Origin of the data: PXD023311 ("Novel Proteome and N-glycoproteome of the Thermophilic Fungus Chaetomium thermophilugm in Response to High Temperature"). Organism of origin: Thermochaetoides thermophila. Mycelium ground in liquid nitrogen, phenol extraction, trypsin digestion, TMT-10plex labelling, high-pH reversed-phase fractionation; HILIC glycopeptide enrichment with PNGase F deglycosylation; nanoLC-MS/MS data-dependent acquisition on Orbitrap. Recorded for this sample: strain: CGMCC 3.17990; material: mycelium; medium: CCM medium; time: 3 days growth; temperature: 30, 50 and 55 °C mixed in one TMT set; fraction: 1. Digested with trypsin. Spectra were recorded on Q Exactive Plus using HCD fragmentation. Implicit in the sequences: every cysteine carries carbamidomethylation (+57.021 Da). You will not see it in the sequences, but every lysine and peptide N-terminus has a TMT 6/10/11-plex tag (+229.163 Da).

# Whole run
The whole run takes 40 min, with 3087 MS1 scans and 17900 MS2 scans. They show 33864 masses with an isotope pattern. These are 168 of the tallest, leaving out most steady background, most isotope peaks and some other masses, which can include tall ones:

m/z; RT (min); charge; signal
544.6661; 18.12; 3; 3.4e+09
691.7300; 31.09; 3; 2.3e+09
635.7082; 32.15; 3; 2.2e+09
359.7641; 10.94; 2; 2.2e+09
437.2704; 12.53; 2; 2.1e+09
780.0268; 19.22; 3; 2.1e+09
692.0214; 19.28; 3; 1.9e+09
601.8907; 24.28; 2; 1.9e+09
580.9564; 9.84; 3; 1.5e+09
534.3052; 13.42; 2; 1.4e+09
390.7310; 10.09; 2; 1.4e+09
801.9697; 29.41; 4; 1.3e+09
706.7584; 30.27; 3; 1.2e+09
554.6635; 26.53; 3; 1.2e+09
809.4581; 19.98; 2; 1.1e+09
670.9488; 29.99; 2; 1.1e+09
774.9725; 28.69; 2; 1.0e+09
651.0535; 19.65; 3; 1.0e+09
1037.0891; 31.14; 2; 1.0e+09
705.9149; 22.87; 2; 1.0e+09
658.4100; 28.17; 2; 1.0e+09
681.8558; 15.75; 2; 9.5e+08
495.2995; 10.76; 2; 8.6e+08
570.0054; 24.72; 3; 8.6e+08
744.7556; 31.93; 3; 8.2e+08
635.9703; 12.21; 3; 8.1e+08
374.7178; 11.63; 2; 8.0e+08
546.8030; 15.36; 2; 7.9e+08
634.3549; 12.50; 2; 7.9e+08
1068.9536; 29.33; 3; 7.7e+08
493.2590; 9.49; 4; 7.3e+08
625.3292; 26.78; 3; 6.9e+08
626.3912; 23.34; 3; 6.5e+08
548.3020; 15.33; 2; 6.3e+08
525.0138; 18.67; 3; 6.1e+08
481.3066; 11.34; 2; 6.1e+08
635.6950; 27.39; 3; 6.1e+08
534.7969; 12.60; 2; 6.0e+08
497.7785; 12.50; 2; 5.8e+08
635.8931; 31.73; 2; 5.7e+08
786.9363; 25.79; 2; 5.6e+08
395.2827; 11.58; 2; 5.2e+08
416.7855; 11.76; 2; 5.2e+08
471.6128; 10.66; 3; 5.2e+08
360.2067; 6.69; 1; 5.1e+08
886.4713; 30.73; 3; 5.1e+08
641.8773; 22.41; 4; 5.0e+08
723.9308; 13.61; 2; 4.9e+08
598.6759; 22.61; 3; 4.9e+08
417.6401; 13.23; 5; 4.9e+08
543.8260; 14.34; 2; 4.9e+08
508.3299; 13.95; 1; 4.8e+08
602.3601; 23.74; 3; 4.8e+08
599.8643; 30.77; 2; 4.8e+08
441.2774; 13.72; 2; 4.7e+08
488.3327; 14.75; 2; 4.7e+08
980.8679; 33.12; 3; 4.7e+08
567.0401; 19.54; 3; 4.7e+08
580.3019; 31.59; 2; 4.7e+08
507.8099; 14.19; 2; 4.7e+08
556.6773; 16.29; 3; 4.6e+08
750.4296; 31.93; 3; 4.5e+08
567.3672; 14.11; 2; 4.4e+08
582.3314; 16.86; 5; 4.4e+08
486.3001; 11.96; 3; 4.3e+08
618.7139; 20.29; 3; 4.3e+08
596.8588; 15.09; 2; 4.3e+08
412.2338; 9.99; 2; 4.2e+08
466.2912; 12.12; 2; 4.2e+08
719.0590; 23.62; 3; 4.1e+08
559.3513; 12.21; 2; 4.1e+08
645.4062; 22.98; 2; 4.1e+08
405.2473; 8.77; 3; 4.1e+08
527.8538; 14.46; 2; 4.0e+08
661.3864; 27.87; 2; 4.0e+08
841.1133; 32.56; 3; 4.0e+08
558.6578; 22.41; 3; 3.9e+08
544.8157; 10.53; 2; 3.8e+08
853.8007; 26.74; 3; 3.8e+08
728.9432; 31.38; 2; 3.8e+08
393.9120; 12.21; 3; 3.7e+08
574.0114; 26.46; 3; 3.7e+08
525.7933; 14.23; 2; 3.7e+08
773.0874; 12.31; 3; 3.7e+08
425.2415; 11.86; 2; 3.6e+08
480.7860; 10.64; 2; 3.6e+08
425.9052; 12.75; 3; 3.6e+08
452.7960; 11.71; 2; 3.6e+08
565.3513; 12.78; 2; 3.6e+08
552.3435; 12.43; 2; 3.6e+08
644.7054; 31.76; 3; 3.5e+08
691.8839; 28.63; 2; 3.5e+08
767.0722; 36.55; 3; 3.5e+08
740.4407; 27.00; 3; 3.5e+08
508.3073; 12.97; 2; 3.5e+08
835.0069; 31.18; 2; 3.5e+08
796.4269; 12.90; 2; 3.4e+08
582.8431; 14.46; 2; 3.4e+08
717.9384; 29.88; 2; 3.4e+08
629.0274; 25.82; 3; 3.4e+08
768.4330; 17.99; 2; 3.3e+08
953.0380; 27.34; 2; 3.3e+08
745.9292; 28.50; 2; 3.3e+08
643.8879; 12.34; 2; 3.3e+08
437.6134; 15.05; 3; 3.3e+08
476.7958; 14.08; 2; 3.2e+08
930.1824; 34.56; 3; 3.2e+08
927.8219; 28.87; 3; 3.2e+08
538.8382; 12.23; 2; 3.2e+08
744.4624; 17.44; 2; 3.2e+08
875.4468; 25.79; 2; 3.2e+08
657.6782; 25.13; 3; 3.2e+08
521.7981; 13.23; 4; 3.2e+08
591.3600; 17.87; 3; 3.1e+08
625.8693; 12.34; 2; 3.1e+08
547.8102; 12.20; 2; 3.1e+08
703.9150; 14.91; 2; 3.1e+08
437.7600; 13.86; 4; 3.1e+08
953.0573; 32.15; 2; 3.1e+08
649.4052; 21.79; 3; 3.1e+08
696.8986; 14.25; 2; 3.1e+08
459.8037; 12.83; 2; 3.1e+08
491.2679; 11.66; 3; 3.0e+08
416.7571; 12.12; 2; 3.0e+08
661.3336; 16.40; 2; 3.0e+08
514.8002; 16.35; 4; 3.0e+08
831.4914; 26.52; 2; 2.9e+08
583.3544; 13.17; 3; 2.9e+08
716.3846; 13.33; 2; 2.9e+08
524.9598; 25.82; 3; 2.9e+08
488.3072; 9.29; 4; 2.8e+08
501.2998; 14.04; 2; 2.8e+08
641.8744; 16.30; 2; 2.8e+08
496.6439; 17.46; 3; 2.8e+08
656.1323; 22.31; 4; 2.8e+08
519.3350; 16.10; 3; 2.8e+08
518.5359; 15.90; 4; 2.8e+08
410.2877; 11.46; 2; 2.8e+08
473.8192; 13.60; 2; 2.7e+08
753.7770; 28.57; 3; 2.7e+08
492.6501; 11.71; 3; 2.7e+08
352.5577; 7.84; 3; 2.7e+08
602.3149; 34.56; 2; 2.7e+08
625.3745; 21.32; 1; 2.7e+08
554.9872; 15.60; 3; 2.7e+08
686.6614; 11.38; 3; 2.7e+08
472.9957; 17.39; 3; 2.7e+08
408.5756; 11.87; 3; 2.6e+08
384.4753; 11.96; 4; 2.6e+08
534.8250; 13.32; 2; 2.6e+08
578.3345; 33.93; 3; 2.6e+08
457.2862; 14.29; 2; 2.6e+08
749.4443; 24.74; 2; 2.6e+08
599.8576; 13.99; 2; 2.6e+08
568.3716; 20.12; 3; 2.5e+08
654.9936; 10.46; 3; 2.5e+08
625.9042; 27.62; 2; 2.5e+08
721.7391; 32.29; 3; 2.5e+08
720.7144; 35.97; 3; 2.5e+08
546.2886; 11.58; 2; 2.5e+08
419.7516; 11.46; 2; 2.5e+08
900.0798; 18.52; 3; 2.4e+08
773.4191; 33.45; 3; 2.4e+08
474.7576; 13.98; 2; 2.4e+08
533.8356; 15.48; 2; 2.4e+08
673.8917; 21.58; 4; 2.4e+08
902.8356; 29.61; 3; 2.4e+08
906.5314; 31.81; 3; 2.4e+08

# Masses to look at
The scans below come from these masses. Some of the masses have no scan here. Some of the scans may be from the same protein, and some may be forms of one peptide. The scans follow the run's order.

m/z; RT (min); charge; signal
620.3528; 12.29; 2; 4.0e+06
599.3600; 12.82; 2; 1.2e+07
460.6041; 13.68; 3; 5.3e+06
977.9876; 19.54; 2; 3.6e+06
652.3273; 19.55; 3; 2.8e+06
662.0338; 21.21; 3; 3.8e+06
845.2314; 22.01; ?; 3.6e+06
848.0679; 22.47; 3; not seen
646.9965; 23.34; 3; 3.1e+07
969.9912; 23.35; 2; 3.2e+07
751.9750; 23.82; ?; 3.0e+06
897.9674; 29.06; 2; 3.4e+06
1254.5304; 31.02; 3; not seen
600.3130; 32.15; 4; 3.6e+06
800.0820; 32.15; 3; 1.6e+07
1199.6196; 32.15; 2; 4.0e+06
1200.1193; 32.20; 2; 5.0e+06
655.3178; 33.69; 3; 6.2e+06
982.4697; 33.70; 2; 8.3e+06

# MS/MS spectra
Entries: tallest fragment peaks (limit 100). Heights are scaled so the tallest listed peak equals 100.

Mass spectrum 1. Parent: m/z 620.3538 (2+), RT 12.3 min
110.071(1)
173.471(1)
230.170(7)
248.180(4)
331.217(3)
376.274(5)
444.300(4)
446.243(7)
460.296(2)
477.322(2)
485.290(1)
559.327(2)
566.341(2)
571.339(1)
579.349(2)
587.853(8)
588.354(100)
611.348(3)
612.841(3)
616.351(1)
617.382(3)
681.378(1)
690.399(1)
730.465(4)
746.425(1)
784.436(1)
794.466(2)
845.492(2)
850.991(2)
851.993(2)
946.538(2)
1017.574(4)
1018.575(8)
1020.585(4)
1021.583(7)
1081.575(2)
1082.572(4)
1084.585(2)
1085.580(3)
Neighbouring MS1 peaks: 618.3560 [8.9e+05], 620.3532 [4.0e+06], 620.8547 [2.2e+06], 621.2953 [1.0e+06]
Interpretation: TDLGM[+15.9949]TK
Estimated probability: 90%
Source protein: peptidyl-tRNA hydrolase (CTHT_0002220, G0RZA0, Chaetomium thermophilum)
Peak labels: 588.354: a4; 230.170: tag ion; 446.243: b2; 376.274: y1; 730.465: y5-CH4SO; 331.217: b1; 611.348: prec-H2O++; 617.382: y4-CH4SO; 460.296: y2-NH3; 559.327: b3; 845.492: y6-CH4SO; 794.466: y5; 477.322: y2; 616.351: b4; 681.378: y4

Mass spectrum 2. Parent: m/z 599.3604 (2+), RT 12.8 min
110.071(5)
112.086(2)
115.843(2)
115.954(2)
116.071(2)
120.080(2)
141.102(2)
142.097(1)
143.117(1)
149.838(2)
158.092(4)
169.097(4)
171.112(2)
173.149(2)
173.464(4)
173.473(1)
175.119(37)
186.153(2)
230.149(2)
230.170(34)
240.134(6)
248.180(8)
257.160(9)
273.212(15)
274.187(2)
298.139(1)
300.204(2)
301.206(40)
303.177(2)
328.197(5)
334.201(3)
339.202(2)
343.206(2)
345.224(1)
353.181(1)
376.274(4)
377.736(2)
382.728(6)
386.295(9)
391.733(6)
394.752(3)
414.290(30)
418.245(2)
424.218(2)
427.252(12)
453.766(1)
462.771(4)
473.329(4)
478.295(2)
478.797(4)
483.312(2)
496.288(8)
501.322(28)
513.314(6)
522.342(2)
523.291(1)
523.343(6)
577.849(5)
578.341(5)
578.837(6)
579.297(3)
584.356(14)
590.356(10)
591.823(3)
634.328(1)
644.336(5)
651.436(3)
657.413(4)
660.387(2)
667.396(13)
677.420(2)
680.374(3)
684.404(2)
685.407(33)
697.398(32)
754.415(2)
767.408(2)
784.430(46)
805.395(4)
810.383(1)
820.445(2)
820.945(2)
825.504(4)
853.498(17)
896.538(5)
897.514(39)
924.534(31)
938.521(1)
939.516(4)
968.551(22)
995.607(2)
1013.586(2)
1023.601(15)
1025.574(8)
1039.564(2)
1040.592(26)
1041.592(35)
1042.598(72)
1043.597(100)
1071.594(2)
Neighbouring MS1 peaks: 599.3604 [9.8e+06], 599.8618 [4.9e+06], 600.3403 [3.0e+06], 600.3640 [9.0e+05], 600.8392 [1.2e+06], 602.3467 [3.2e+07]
Interpretation: AISPSPAAVR
Estimated probability: 99%
Source protein: Monooxygenase-like protein (CTHT_0060950, G0SF64, Chaetomium thermophilum)
Peak labels: 784.430: y8; 301.206: b1; 897.514: y9; 175.119: y1; 230.170: tag ion; 685.407: b5; 697.398: y7; 924.534: b8; 414.290: b2; 501.322: b3; 853.498: b7; 273.212: a1; 1023.601: b9; 667.396: b5-H2O; 590.356: prec-H2O++; 257.160: y5++; 386.295: a2; 496.288: y5-NH3; 240.134: PAA internal; 513.314: y5; 328.197: y3-NH3; 896.538: a8; 158.092: y1-NH3; 657.413: a5; 825.504: a7; 169.097: PA internal; 473.329: a3; 680.374: y7-NH3; 483.312: b3-H2O; 339.202: PAAV internal; 424.218: PSPAA internal; 767.408: y8-NH3; 171.112: AV internal; 995.607: a9; 112.086: imm. R-NH3; 274.187: y2; 141.102: PA-CO internal; 345.224: y3; 353.181: PSPA internal; 143.117: AV-CO internal

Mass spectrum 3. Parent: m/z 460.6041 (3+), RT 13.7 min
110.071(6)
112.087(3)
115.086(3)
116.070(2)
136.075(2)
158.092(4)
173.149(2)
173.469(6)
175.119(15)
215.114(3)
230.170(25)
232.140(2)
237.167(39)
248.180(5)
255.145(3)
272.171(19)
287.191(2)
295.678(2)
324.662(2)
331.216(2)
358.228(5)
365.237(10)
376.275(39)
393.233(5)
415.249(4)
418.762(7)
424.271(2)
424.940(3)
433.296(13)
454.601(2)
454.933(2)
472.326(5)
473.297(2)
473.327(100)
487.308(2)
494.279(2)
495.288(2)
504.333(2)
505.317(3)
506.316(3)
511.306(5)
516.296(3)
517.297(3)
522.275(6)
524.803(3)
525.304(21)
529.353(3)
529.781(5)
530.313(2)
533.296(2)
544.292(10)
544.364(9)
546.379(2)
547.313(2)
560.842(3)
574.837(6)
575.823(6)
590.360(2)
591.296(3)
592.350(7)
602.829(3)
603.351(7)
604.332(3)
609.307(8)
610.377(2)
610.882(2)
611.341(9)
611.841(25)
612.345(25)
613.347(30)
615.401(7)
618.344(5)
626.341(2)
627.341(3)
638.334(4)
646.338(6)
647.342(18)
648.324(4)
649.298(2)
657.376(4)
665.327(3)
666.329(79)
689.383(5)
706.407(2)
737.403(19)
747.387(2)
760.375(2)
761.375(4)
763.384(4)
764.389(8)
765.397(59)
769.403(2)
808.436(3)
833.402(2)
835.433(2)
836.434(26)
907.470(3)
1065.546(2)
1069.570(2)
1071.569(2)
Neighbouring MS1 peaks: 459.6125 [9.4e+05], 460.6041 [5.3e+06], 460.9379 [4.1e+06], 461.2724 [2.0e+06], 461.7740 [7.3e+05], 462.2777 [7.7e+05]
Interpretation: YESGVAAPK
Estimated probability: 99%
Source protein: Nucleoporin POM33 (POM33, G0S6T0, Chaetomium thermophilum)
Peak labels: 473.327: y2; 666.329: b4; 765.397: b5; 376.275: y1; 237.167: y2++; 836.434: b6; 230.170: tag ion; 737.403: a5; 365.237: a1; 544.364: y3; 609.307: b3; 615.401: y4; 522.275: b2; 393.233: b1; 648.324: b4-H2O; 638.334: a4; 907.470: b7; 808.436: a6; 591.296: b3-H2O; 136.075: imm. Y; 454.933: prec-H2O+++ M+1; 454.601: prec-H2O+++; 747.387: b5-H2O

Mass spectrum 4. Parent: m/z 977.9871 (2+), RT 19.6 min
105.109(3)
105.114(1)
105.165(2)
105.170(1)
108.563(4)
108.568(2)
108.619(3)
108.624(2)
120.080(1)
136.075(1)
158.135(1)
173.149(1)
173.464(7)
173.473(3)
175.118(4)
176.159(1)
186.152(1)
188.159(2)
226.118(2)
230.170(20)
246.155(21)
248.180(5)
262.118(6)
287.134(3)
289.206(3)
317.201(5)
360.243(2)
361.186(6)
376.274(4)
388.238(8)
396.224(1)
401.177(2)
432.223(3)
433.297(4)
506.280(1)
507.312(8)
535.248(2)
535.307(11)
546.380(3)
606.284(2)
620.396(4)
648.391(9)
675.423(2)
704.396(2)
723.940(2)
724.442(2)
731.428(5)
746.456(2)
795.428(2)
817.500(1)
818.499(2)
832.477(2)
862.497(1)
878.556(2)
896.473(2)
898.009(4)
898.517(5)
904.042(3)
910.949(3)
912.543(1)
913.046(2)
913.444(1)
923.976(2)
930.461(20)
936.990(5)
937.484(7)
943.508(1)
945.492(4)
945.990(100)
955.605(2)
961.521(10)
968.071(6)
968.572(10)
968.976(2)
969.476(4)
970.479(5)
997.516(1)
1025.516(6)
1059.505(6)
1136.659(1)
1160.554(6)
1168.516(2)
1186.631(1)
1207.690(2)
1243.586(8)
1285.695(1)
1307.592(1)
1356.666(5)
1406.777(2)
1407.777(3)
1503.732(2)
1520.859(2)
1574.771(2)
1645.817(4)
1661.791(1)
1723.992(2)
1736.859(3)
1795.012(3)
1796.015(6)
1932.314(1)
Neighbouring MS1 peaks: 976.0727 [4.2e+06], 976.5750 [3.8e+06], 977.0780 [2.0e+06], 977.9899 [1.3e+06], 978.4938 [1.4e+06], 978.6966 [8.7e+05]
Interpretation: SAFLM[+15.9949]TEPQVASSDAR
Estimated probability: 99%
Source protein: Dehydrogenase-like protein (CTHT_0028640, G0S7S4, Chaetomium thermophilum)
Peak labels: 945.990: prec-CH4SO++; 246.155: y2; 930.461: y9; 230.170: tag ion; 535.307: b3; 961.521: b7-CH4SO; 648.391: b4; 507.312: a3; 1243.586: y12-CH4SO; 388.238: b2; 1160.554: y11; 1059.505: y10; 361.186: y3; 1025.516: b7; 317.201: b1; 731.428: b5-CH4SO; 1356.666: y13-CH4SO; 620.396: a4; 969.476: prec-NH3++; 1645.817: b14-CH4SO; 175.118: y1; 289.206: a1; 606.284: y6; 832.477: b6-CH4SO; 360.243: a2; 1574.771: y15-CH4SO; 535.248: y5; 1503.732: y14-CH4SO; 795.428: b5; 896.473: b6; 968.976: prec-H2O++; 1186.631: b9-CH4SO; 396.224: PQVA internal; 1285.695: b10-CH4SO; 1307.592: y12; 913.444: y9-NH3; 120.080: imm. F; 997.516: a7

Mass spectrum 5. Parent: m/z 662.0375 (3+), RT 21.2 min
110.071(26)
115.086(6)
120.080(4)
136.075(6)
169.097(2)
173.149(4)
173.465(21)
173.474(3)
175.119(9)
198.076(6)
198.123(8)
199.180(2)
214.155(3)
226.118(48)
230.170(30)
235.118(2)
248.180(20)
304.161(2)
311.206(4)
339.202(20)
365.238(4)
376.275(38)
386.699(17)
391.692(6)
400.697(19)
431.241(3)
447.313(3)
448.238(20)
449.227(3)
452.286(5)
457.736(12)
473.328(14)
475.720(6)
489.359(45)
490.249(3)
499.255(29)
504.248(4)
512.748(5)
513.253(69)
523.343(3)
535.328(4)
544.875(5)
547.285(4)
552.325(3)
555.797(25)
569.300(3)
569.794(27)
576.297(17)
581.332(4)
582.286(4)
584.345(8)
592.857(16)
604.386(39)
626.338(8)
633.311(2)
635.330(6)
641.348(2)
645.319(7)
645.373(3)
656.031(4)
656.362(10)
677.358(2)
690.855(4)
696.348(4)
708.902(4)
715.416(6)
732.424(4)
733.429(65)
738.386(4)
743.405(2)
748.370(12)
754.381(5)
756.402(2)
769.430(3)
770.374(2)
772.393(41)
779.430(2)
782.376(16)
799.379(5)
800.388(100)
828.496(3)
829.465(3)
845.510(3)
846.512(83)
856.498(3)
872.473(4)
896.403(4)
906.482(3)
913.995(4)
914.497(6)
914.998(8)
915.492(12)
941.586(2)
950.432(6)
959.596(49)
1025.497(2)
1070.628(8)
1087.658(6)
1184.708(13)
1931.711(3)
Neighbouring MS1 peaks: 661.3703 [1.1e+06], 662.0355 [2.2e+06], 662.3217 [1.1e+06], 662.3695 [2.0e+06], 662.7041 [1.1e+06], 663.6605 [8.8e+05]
Interpretation: W[+31.9898]QSHPQILEDLK
Estimated probability: 90%
Source protein: Dehydrogenase-like protein (CTHT_0028640, G0S7S4, Chaetomium thermophilum)
Peak labels: 800.388: b4; 846.512: y5; 513.253: b6++; 733.429: y4; 959.596: y6; 226.118: PQ internal; 489.359: y2; 772.393: a4; 604.386: y3; 376.275: y1; 230.170: tag ion; 569.794: b7++; 110.071: imm. H; 339.202: PQI internal; 448.238: b1; 400.697: b4++; 576.297: b2; 592.857: y8++; 782.376: b4-H2O; 1184.708: y8; 748.370: b10++; 656.362: prec-NH3+++; 584.345: y8-NH3++; 1070.628: y7-NH3; 626.338: b8++; 198.123: PQ-CO internal; 645.319: b3-H2O; 1087.658: y7; 391.692: b4-H2O++; 715.416: y4-H2O; 635.330: a3; 452.286: PQIL internal; 690.855: b9++; 656.031: prec-H2O+++; 581.332: PQILE internal; 535.328: y7-H2O++; 504.248: b6-H2O++; 449.227: b5++; 828.496: y5-H2O; 941.586: y6-H2O; 1025.497: b6; 235.118: HP internal

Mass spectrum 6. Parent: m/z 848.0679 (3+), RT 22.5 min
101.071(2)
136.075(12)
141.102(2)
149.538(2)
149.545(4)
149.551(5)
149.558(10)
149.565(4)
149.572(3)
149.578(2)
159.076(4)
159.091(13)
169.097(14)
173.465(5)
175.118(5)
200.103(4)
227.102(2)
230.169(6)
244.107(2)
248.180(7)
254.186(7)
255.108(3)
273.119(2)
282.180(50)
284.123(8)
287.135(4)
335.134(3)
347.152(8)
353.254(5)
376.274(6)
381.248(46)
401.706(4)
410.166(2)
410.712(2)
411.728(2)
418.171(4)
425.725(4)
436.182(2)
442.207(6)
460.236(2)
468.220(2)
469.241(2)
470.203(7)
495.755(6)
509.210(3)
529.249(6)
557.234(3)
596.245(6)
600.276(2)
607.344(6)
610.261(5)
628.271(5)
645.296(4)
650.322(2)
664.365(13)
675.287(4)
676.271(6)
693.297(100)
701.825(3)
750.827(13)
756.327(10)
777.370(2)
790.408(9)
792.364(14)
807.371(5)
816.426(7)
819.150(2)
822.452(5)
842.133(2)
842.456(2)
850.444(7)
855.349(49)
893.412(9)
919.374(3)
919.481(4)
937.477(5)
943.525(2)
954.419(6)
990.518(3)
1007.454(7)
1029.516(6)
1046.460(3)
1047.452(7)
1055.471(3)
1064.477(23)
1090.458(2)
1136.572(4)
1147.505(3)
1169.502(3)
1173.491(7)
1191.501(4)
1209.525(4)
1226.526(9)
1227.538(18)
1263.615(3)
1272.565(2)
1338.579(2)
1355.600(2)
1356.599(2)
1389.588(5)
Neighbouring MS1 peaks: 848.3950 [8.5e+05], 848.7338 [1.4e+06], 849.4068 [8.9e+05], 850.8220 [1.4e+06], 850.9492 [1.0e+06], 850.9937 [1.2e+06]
Interpretation: not identified

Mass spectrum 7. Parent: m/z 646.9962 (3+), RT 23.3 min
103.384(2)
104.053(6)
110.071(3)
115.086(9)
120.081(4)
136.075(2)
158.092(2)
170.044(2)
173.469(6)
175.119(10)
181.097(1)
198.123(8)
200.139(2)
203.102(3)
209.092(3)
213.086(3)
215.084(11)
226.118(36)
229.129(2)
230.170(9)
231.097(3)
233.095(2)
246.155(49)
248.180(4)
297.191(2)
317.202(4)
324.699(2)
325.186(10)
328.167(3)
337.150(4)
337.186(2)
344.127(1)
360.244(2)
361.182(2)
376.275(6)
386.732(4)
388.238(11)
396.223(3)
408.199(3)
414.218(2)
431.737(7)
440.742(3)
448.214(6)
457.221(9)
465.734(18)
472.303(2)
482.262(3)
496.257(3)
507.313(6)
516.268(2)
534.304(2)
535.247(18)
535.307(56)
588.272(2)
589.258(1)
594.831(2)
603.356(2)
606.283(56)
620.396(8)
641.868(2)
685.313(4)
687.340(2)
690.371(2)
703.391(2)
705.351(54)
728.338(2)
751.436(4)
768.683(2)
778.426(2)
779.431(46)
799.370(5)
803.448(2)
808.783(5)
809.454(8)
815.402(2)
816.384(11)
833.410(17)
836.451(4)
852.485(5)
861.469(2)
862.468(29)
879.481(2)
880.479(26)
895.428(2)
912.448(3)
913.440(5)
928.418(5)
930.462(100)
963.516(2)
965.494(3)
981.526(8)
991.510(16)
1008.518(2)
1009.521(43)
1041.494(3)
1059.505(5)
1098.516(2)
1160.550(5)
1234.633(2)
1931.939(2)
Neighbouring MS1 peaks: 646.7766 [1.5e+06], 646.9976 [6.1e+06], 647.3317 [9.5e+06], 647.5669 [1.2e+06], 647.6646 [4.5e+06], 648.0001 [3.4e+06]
Relative to scan 4, the neutral mass is about 15.99 Da lighter. Shared peaks include scan 4's y1, y2, y3, y5, y6, y9, y10 and y11. Moved by the same mass: that scan's b5 to 779.431, b6 to 880.479, b7 to 1009.521.
Interpretation: SAFLMTEPQVASSDAR
Estimated probability: 99%
Source protein: Dehydrogenase-like protein (CTHT_0028640, G0S7S4, Chaetomium thermophilum)
Peak labels: 930.462: y9; 606.283: y6; 535.307: b3; 705.351: y7; 246.155: y2; 779.431: b5; 1009.521: b7; 226.118: PQ internal; 862.468: b6-H2O; 880.479: b6; 535.247: y5; 465.734: y9++; 833.410: y8; 991.510: b7-H2O; 388.238: b2; 816.384: y8-NH3; 215.084: MT-H2O internal; 175.119: y1; 325.186: PQV internal; 457.221: y9-NH3++; 230.170: tag ion; 981.526: a7; 198.123: PQ-CO internal; 507.313: a3; 104.053: imm. M; 448.214: y4; 1059.505: y10; 852.485: a6; 913.440: y9-NH3; 1160.550: y11; 751.436: a5; 120.081: imm. F; 317.202: b1; 408.199: y8-H2O++; 1041.494: y10-H2O; 213.086: TE-H2O internal; 231.097: TE internal; 396.223: PQVA internal; 912.448: y9-H2O; 203.102: TE-CO internal; 229.129: y2-NH3; 361.182: y3; 158.092: y1-NH3; 360.244: a2; 815.402: y8-H2O; 588.272: y6-H2O; 233.095: MT internal; 687.340: y7-H2O; 1234.633: b9; 181.097: y3++; 589.258: y6-NH3

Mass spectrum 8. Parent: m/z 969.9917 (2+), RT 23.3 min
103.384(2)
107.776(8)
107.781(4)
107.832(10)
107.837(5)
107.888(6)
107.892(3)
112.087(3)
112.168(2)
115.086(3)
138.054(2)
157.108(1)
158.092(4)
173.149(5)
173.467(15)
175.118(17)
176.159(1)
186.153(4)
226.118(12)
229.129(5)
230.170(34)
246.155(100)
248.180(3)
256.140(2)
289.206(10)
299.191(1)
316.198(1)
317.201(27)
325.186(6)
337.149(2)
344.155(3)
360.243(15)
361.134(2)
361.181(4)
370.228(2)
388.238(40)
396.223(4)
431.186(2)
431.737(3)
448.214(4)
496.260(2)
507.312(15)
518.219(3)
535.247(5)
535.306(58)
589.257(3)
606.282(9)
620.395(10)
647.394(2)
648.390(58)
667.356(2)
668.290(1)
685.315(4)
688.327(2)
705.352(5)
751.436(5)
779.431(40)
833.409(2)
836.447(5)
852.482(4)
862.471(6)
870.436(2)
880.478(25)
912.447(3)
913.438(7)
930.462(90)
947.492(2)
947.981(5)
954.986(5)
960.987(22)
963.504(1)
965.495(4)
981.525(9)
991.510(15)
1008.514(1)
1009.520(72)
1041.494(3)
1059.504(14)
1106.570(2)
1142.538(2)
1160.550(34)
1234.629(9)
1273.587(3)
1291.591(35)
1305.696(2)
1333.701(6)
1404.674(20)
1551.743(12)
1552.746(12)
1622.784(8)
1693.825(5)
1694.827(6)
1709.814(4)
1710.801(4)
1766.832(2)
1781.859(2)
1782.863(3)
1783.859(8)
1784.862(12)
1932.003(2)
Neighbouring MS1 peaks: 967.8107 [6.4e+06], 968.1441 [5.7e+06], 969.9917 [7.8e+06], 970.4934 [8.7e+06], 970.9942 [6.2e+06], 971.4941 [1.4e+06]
Same neutral mass as scan 7, in a different charge state and at about the same time. Shared peaks include that scan's y4, y5, y6, y7, y8, y9, y10 and y11.
Interpretation: SAFLMTEPQVASSDAR
Estimated probability: 99%
Source protein: Dehydrogenase-like protein (CTHT_0028640, G0S7S4, Chaetomium thermophilum)
Peak labels: 246.155: y2; 930.462: y9; 1009.520: b7; 535.306: b3; 648.390: b4; 779.431: b5; 388.238: b2; 1291.591: y12; 1160.550: y11; 230.170: tag ion; 317.201: b1; 880.478: b6; 960.987: prec-H2O++; 1404.674: y13; 175.118: y1; 507.312: a3; 360.243: a2; 991.510: b7-H2O; 1059.504: y10; 1552.746: y14 M+1; 226.118: PQ internal; 1551.743: y14; 620.395: a4; 289.206: a1; 981.525: a7; 606.282: y6; 1234.629: b9; 1622.784: y15; 913.438: y9-NH3; 862.471: b6-H2O; 325.186: PQV internal; 1333.701: b10; 1694.827: b14 M+1; 751.436: a5; 229.129: y2-NH3; 705.352: y7; 535.247: y5; 1693.825: b14; 852.482: a6; 361.181: y3; 158.092: y1-NH3; 396.223: PQVA internal; 448.214: y4; 344.155: y3-NH3; 912.447: y9-H2O; 1273.587: y12-H2O; 1041.494: y10-H2O; 589.257: y6-NH3; 112.087: imm. R-NH3; 518.219: y5-NH3; 1142.538: y11-H2O; 431.186: y4-NH3; 370.228: b2-H2O; 1305.696: a10; 833.409: y8; 361.134: ASSD internal; 1106.570: b8; 688.327: y7-NH3; 157.108: y1-H2O

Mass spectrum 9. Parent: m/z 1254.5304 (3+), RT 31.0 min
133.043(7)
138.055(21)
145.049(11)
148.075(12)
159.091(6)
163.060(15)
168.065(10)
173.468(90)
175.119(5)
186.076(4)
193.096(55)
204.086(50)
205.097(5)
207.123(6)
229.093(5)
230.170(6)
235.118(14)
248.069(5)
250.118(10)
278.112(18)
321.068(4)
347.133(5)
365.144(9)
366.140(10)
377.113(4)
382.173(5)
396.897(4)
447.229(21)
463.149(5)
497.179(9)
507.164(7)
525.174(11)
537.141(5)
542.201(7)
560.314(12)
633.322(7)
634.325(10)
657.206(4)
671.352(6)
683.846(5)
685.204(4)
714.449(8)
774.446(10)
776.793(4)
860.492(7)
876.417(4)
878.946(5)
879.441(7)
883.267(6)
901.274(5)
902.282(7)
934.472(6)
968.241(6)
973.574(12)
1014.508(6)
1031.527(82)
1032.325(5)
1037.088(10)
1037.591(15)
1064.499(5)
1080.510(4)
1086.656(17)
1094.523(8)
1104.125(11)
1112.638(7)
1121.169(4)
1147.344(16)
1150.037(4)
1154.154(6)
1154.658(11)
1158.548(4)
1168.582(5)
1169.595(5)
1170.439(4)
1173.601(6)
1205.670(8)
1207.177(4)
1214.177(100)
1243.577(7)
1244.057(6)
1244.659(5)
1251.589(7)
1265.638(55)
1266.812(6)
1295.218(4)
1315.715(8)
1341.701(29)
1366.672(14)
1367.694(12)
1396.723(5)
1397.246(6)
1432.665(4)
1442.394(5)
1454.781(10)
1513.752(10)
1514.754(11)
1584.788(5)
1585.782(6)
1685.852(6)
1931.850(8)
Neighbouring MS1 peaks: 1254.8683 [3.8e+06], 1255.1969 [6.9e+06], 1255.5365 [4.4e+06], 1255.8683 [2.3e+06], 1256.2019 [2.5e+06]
Interpretation: no reliable match

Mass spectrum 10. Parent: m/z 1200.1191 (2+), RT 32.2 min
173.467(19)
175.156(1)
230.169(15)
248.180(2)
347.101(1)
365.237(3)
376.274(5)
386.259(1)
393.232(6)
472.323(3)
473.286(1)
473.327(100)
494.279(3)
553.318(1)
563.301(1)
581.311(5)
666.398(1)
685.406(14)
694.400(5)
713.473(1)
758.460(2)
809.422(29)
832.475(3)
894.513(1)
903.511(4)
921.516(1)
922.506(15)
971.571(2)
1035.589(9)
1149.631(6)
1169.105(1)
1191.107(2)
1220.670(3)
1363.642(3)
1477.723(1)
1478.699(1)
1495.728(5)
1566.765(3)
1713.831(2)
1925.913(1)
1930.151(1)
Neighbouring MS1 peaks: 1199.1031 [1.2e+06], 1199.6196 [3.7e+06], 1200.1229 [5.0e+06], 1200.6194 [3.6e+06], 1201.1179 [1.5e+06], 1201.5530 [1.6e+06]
Interpretation: YTSLDLLNACDAFPDPK selected as M+1
Estimated probability: 99%
Source protein: Nudix hydrolase domain-containing protein (CTHT_0033940, G0S626, Chaetomium thermophilum)
Peak labels: 473.327: y2; 809.422: b5; 922.506: b6; 230.169: tag ion; 685.406: y4; 1035.589: b7; 1149.631: b8; 393.232: b1; 376.274: y1; 694.400: b4; 1495.728: b11; 581.311: b3; 903.511: y6; 1220.670: b9; 494.279: b2; 832.475: y5; 1566.765: b12; 1363.642: y10; 365.237: a1; 1191.107: prec-NH3++; 1713.831: b13; 1478.699: b11-NH3; 1925.913: b15; 666.398: a4; 894.513: a6; 347.101: ACD internal; 1477.723: b11-H2O; 563.301: b3-H2O; 553.318: a3

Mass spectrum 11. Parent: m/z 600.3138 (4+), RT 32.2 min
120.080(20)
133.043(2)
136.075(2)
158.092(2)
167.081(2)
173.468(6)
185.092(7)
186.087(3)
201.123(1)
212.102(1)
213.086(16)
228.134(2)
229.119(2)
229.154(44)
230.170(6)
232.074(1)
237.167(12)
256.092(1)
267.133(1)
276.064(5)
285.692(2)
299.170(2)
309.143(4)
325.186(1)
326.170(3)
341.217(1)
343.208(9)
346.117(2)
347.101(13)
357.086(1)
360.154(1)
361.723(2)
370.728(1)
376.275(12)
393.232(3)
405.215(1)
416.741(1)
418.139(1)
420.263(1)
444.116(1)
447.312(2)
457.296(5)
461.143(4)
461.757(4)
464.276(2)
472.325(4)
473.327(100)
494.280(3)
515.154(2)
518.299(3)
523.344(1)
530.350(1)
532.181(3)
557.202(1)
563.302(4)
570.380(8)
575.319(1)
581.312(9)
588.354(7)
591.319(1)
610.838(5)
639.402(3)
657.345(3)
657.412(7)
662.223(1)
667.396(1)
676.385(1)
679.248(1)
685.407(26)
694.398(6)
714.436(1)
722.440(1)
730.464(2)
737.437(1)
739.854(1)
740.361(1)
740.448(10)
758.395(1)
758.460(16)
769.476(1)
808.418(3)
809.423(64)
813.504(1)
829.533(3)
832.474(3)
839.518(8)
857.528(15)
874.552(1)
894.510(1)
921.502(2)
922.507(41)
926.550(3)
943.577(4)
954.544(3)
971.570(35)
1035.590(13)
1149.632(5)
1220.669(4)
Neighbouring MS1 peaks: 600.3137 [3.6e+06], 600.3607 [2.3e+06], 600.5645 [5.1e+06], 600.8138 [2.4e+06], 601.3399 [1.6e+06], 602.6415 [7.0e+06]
Interpretation: YTSLDLLNACDAFPDPK
Estimated probability: 99%
Source protein: Nudix hydrolase domain-containing protein (CTHT_0033940, G0S626, Chaetomium thermophilum)
Peak labels: 473.327: y2; 809.423: b5; 922.507: b6; 685.407: y4; 120.080: imm. F; 213.086: PD internal; 347.101: ACD internal; 1035.590: b7; 376.275: y1; 237.167: y2++; 581.312: b3; 343.208: y4++; 185.092: PD-CO internal; 588.354: y3; 694.398: b4; 230.170: tag ion; 276.064: CD internal; 1149.632: b8; 1220.669: b9; 461.143: NACD internal; 563.302: b3-H2O; 186.087: NA internal; 832.474: y5; 393.232: b1; 494.280: b2; 228.134: LN internal; 133.043: imm. C(cam); 229.119: LD internal; 158.092: NA-CO internal; 346.117: NAC internal; 136.075: imm. Y; 299.170: LNA internal; 418.139: ACDA internal; 201.123: SL internal; 894.510: a6; 676.385: b4-H2O; 232.074: AC internal; 416.741: y5++; 341.217: LLN internal; 667.396: y4-H2O; 360.154: FPD internal

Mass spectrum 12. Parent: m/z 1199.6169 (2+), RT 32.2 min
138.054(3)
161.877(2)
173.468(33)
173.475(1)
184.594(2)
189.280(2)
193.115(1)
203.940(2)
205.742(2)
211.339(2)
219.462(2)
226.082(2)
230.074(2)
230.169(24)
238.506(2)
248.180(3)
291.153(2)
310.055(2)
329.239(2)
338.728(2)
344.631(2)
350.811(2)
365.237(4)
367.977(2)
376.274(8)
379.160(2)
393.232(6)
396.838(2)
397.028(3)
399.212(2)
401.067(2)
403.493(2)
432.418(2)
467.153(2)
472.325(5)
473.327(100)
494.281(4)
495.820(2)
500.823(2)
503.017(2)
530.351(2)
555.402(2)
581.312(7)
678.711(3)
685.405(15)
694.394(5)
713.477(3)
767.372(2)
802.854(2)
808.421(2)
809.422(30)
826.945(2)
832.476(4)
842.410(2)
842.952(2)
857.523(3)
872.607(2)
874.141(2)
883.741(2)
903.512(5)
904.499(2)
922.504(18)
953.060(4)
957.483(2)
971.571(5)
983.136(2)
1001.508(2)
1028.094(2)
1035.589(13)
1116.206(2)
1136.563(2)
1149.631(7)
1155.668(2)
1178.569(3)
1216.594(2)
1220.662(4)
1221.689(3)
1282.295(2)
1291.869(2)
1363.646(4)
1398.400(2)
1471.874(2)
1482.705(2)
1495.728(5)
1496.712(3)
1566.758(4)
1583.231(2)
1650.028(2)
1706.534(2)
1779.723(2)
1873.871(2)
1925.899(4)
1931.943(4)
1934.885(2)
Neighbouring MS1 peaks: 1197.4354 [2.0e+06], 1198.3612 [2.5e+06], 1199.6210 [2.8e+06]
The same neutral mass as scan 11, in a different charge state and at about the same time. Recurring here: scan 11's b6, b7, b8, b9, y1, y2, y4 and y5.
Interpretation: YTSLDLLNACDAFPDPK
Estimated probability: 99%
Source protein: Nudix hydrolase domain-containing protein (CTHT_0033940, G0S626, Chaetomium thermophilum)
Peak labels: 473.327: y2; 809.422: b5; 230.169: tag ion; 922.504: b6; 685.405: y4; 1035.589: b7; 376.274: y1; 581.312: b3; 1149.631: b8; 393.232: b1; 1495.728: b11; 694.394: b4; 903.512: y6; 1220.662: b9; 1566.758: b12; 1363.646: y10; 365.237: a1; 1925.899: b15; 832.476: y5; 494.281: b2; 1178.569: y8; 1001.508: y7-NH3; 904.499: b6-H2O

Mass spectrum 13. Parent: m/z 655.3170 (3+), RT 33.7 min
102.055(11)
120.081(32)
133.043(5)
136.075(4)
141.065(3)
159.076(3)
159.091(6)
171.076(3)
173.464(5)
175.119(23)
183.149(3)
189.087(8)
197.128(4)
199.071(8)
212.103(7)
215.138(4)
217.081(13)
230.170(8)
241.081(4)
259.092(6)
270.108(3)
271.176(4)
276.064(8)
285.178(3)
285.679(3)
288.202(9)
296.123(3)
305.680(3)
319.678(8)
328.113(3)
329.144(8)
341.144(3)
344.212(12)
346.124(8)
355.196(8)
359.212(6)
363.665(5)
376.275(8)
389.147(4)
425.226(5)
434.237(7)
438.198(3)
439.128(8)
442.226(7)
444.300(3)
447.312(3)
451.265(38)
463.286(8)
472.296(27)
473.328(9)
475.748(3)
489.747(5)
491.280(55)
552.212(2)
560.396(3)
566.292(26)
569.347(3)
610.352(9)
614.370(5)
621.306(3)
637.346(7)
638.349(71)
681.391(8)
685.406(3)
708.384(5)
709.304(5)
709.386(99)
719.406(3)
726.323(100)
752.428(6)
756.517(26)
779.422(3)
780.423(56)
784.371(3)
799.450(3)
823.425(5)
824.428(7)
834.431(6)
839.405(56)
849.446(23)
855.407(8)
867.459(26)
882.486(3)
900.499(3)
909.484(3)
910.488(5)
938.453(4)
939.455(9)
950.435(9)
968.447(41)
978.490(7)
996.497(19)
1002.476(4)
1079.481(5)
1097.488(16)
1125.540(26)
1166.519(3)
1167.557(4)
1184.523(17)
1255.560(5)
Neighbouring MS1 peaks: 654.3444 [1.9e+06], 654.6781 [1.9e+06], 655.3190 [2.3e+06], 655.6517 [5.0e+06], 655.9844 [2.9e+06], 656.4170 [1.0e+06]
Interpretation: NFFAASEEICDYLR
Estimated probability: 99%
Source protein: Monooxygenase-like protein (CTHT_0060950, G0SF64, Chaetomium thermophilum)
Peak labels: 726.323: y5; 709.386: b4; 638.349: b3; 839.405: y6; 780.423: b5; 491.280: b2; 968.447: y7; 451.265: y3; 120.081: imm. F; 566.292: y4; 1125.540: b8; 867.459: b6; 849.446: b6-H2O; 175.119: y1; 996.497: b7; 1184.523: y9; 1097.488: y8; 217.081: SE internal; 344.212: b1; 102.055: imm. E; 950.435: y7-H2O; 288.202: y2; 610.352: a3; 199.071: SE-H2O internal; 230.170: tag ion; 189.087: SE-CO internal; 463.286: a2; 276.064: CD internal; 346.124: SEE internal; 439.128: CDY internal; 681.391: a4; 434.237: y3-NH3; 978.490: b7-H2O; 259.092: EE internal; 752.428: a5; 1255.560: y10; 133.043: imm. C(cam); 1079.481: y8-H2O; 363.665: y5++; 241.081: EE-H2O internal; 136.075: imm. Y; 271.176: y2-NH3; 389.147: ICD internal; 328.113: SEE-H2O internal; 141.065: AS-H2O internal; 1166.519: y9-H2O; 159.076: AS internal; 552.212: ICDY internal
Likely interfering peptide: ELPPQDIDWWYIR (3+, m/z 654.01): 472.296: b2; 569.347: b3; 637.346: y4; 823.425: y5; 909.484: b6; 938.453: y6

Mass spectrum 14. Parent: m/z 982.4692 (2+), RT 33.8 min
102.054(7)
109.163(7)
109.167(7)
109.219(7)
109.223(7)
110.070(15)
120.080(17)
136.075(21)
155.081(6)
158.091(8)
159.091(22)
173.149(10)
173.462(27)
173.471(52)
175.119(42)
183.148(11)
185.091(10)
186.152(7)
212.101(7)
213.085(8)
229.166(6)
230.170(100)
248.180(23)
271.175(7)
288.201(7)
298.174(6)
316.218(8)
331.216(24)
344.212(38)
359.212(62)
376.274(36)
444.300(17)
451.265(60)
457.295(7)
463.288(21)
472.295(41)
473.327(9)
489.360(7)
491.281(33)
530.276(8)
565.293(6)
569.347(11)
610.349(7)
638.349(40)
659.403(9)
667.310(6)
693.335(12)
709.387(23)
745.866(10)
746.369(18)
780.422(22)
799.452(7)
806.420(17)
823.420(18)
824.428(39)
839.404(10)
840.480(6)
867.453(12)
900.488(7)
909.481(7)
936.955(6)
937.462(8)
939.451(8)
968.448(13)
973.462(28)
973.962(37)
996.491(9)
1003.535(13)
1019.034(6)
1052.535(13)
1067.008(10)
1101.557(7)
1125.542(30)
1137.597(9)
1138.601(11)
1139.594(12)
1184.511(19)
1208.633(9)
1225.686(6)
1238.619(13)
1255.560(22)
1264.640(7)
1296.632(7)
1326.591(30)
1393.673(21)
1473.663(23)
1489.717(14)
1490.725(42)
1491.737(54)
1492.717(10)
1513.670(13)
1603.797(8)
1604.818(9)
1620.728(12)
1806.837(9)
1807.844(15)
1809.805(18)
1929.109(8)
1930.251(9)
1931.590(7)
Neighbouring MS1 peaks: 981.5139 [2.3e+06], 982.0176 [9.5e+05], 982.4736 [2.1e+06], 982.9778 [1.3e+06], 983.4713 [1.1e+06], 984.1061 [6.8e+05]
The same neutral mass as scan 13, at another charge and at about the same time. Recurring here: that scan's b8, y1, y2, y3, y6, y7, y9 and y10.
Interpretation: NFFAASEEICDYLR
Estimated probability: 99%
Source protein: Monooxygenase-like protein (CTHT_0060950, G0SF64, Chaetomium thermophilum)
Peak labels: 230.170: tag ion; 451.265: y3; 175.119: y1; 638.349: b3; 344.212: b1; 973.962: prec-NH3++; 491.281: b2; 1125.542: b8; 1326.591: y11; 973.462: prec-H2O++; 1473.663: y12; 709.387: b4; 1255.560: y10; 780.422: b5; 136.075: imm. Y; 463.288: a2; 1184.511: y9; 120.080: imm. F; 1238.619: b9; 968.448: y7; 1513.670: b11; 1620.728: y13; 867.453: b6; 839.404: y6; 996.491: b7; 316.218: a1; 158.091: y1-NH3; 271.175: y2-NH3; 102.054: imm. E; 610.349: a3; 288.201: y2

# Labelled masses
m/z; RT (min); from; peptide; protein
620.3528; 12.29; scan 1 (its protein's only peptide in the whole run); TDLGM[+15.9949]TK; peptidyl-tRNA hydrolase (G0RZA0) (rests on one peptide)
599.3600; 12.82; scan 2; AISPSPAAVR; Monooxygenase-like protein (G0SF64)
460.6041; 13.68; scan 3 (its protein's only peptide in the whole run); YESGVAAPK; POM33 (rests on one peptide)
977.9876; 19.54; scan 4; SAFLM[+15.9949]TEPQVASSDAR; Dehydrogenase-like protein (G0S7S4)
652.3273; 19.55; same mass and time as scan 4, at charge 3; SAFLM[+15.9949]TEPQVASSDAR; Dehydrogenase-like protein (G0S7S4)
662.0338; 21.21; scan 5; W[+31.9898]QSHPQILEDLK; Dehydrogenase-like protein (G0S7S4)
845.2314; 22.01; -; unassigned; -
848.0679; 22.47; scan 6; unassigned; -
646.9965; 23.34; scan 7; SAFLMTEPQVASSDAR; Dehydrogenase-like protein (G0S7S4)
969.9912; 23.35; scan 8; SAFLMTEPQVASSDAR; Dehydrogenase-like protein (G0S7S4)
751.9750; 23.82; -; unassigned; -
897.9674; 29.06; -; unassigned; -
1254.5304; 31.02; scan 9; unassigned; -
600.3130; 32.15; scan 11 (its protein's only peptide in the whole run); YTSLDLLNACDAFPDPK; Nudix hydrolase domain-containing protein (G0S626) (rests on one peptide)
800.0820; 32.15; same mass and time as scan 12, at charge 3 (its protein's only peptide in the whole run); YTSLDLLNACDAFPDPK; Nudix hydrolase domain-containing protein (G0S626) (rests on one peptide)
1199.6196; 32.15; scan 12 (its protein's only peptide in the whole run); YTSLDLLNACDAFPDPK; Nudix hydrolase domain-containing protein (G0S626) (rests on one peptide)
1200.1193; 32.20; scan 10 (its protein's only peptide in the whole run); YTSLDLLNACDAFPDPK selected as M+1; Nudix hydrolase domain-containing protein (G0S626) (rests on one peptide)
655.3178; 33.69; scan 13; NFFAASEEICDYLR; Monooxygenase-like protein (G0SF64)
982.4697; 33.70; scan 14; NFFAASEEICDYLR; Monooxygenase-like protein (G0SF64)

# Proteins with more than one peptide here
- Scans 2, 13 and 14: 2 peptides of Monooxygenase-like protein (CTHT_0060950, G0SF64, Chaetomium thermophilum). These scans cover residues 92-105 and 450-459 of its 558 residues.
- Scans 4, 5, 7 and 8: 2 peptides of Dehydrogenase-like protein (CTHT_0028640, G0S7S4, Chaetomium thermophilum). These scans cover residues 50-61 and 143-158 of its 454 residues.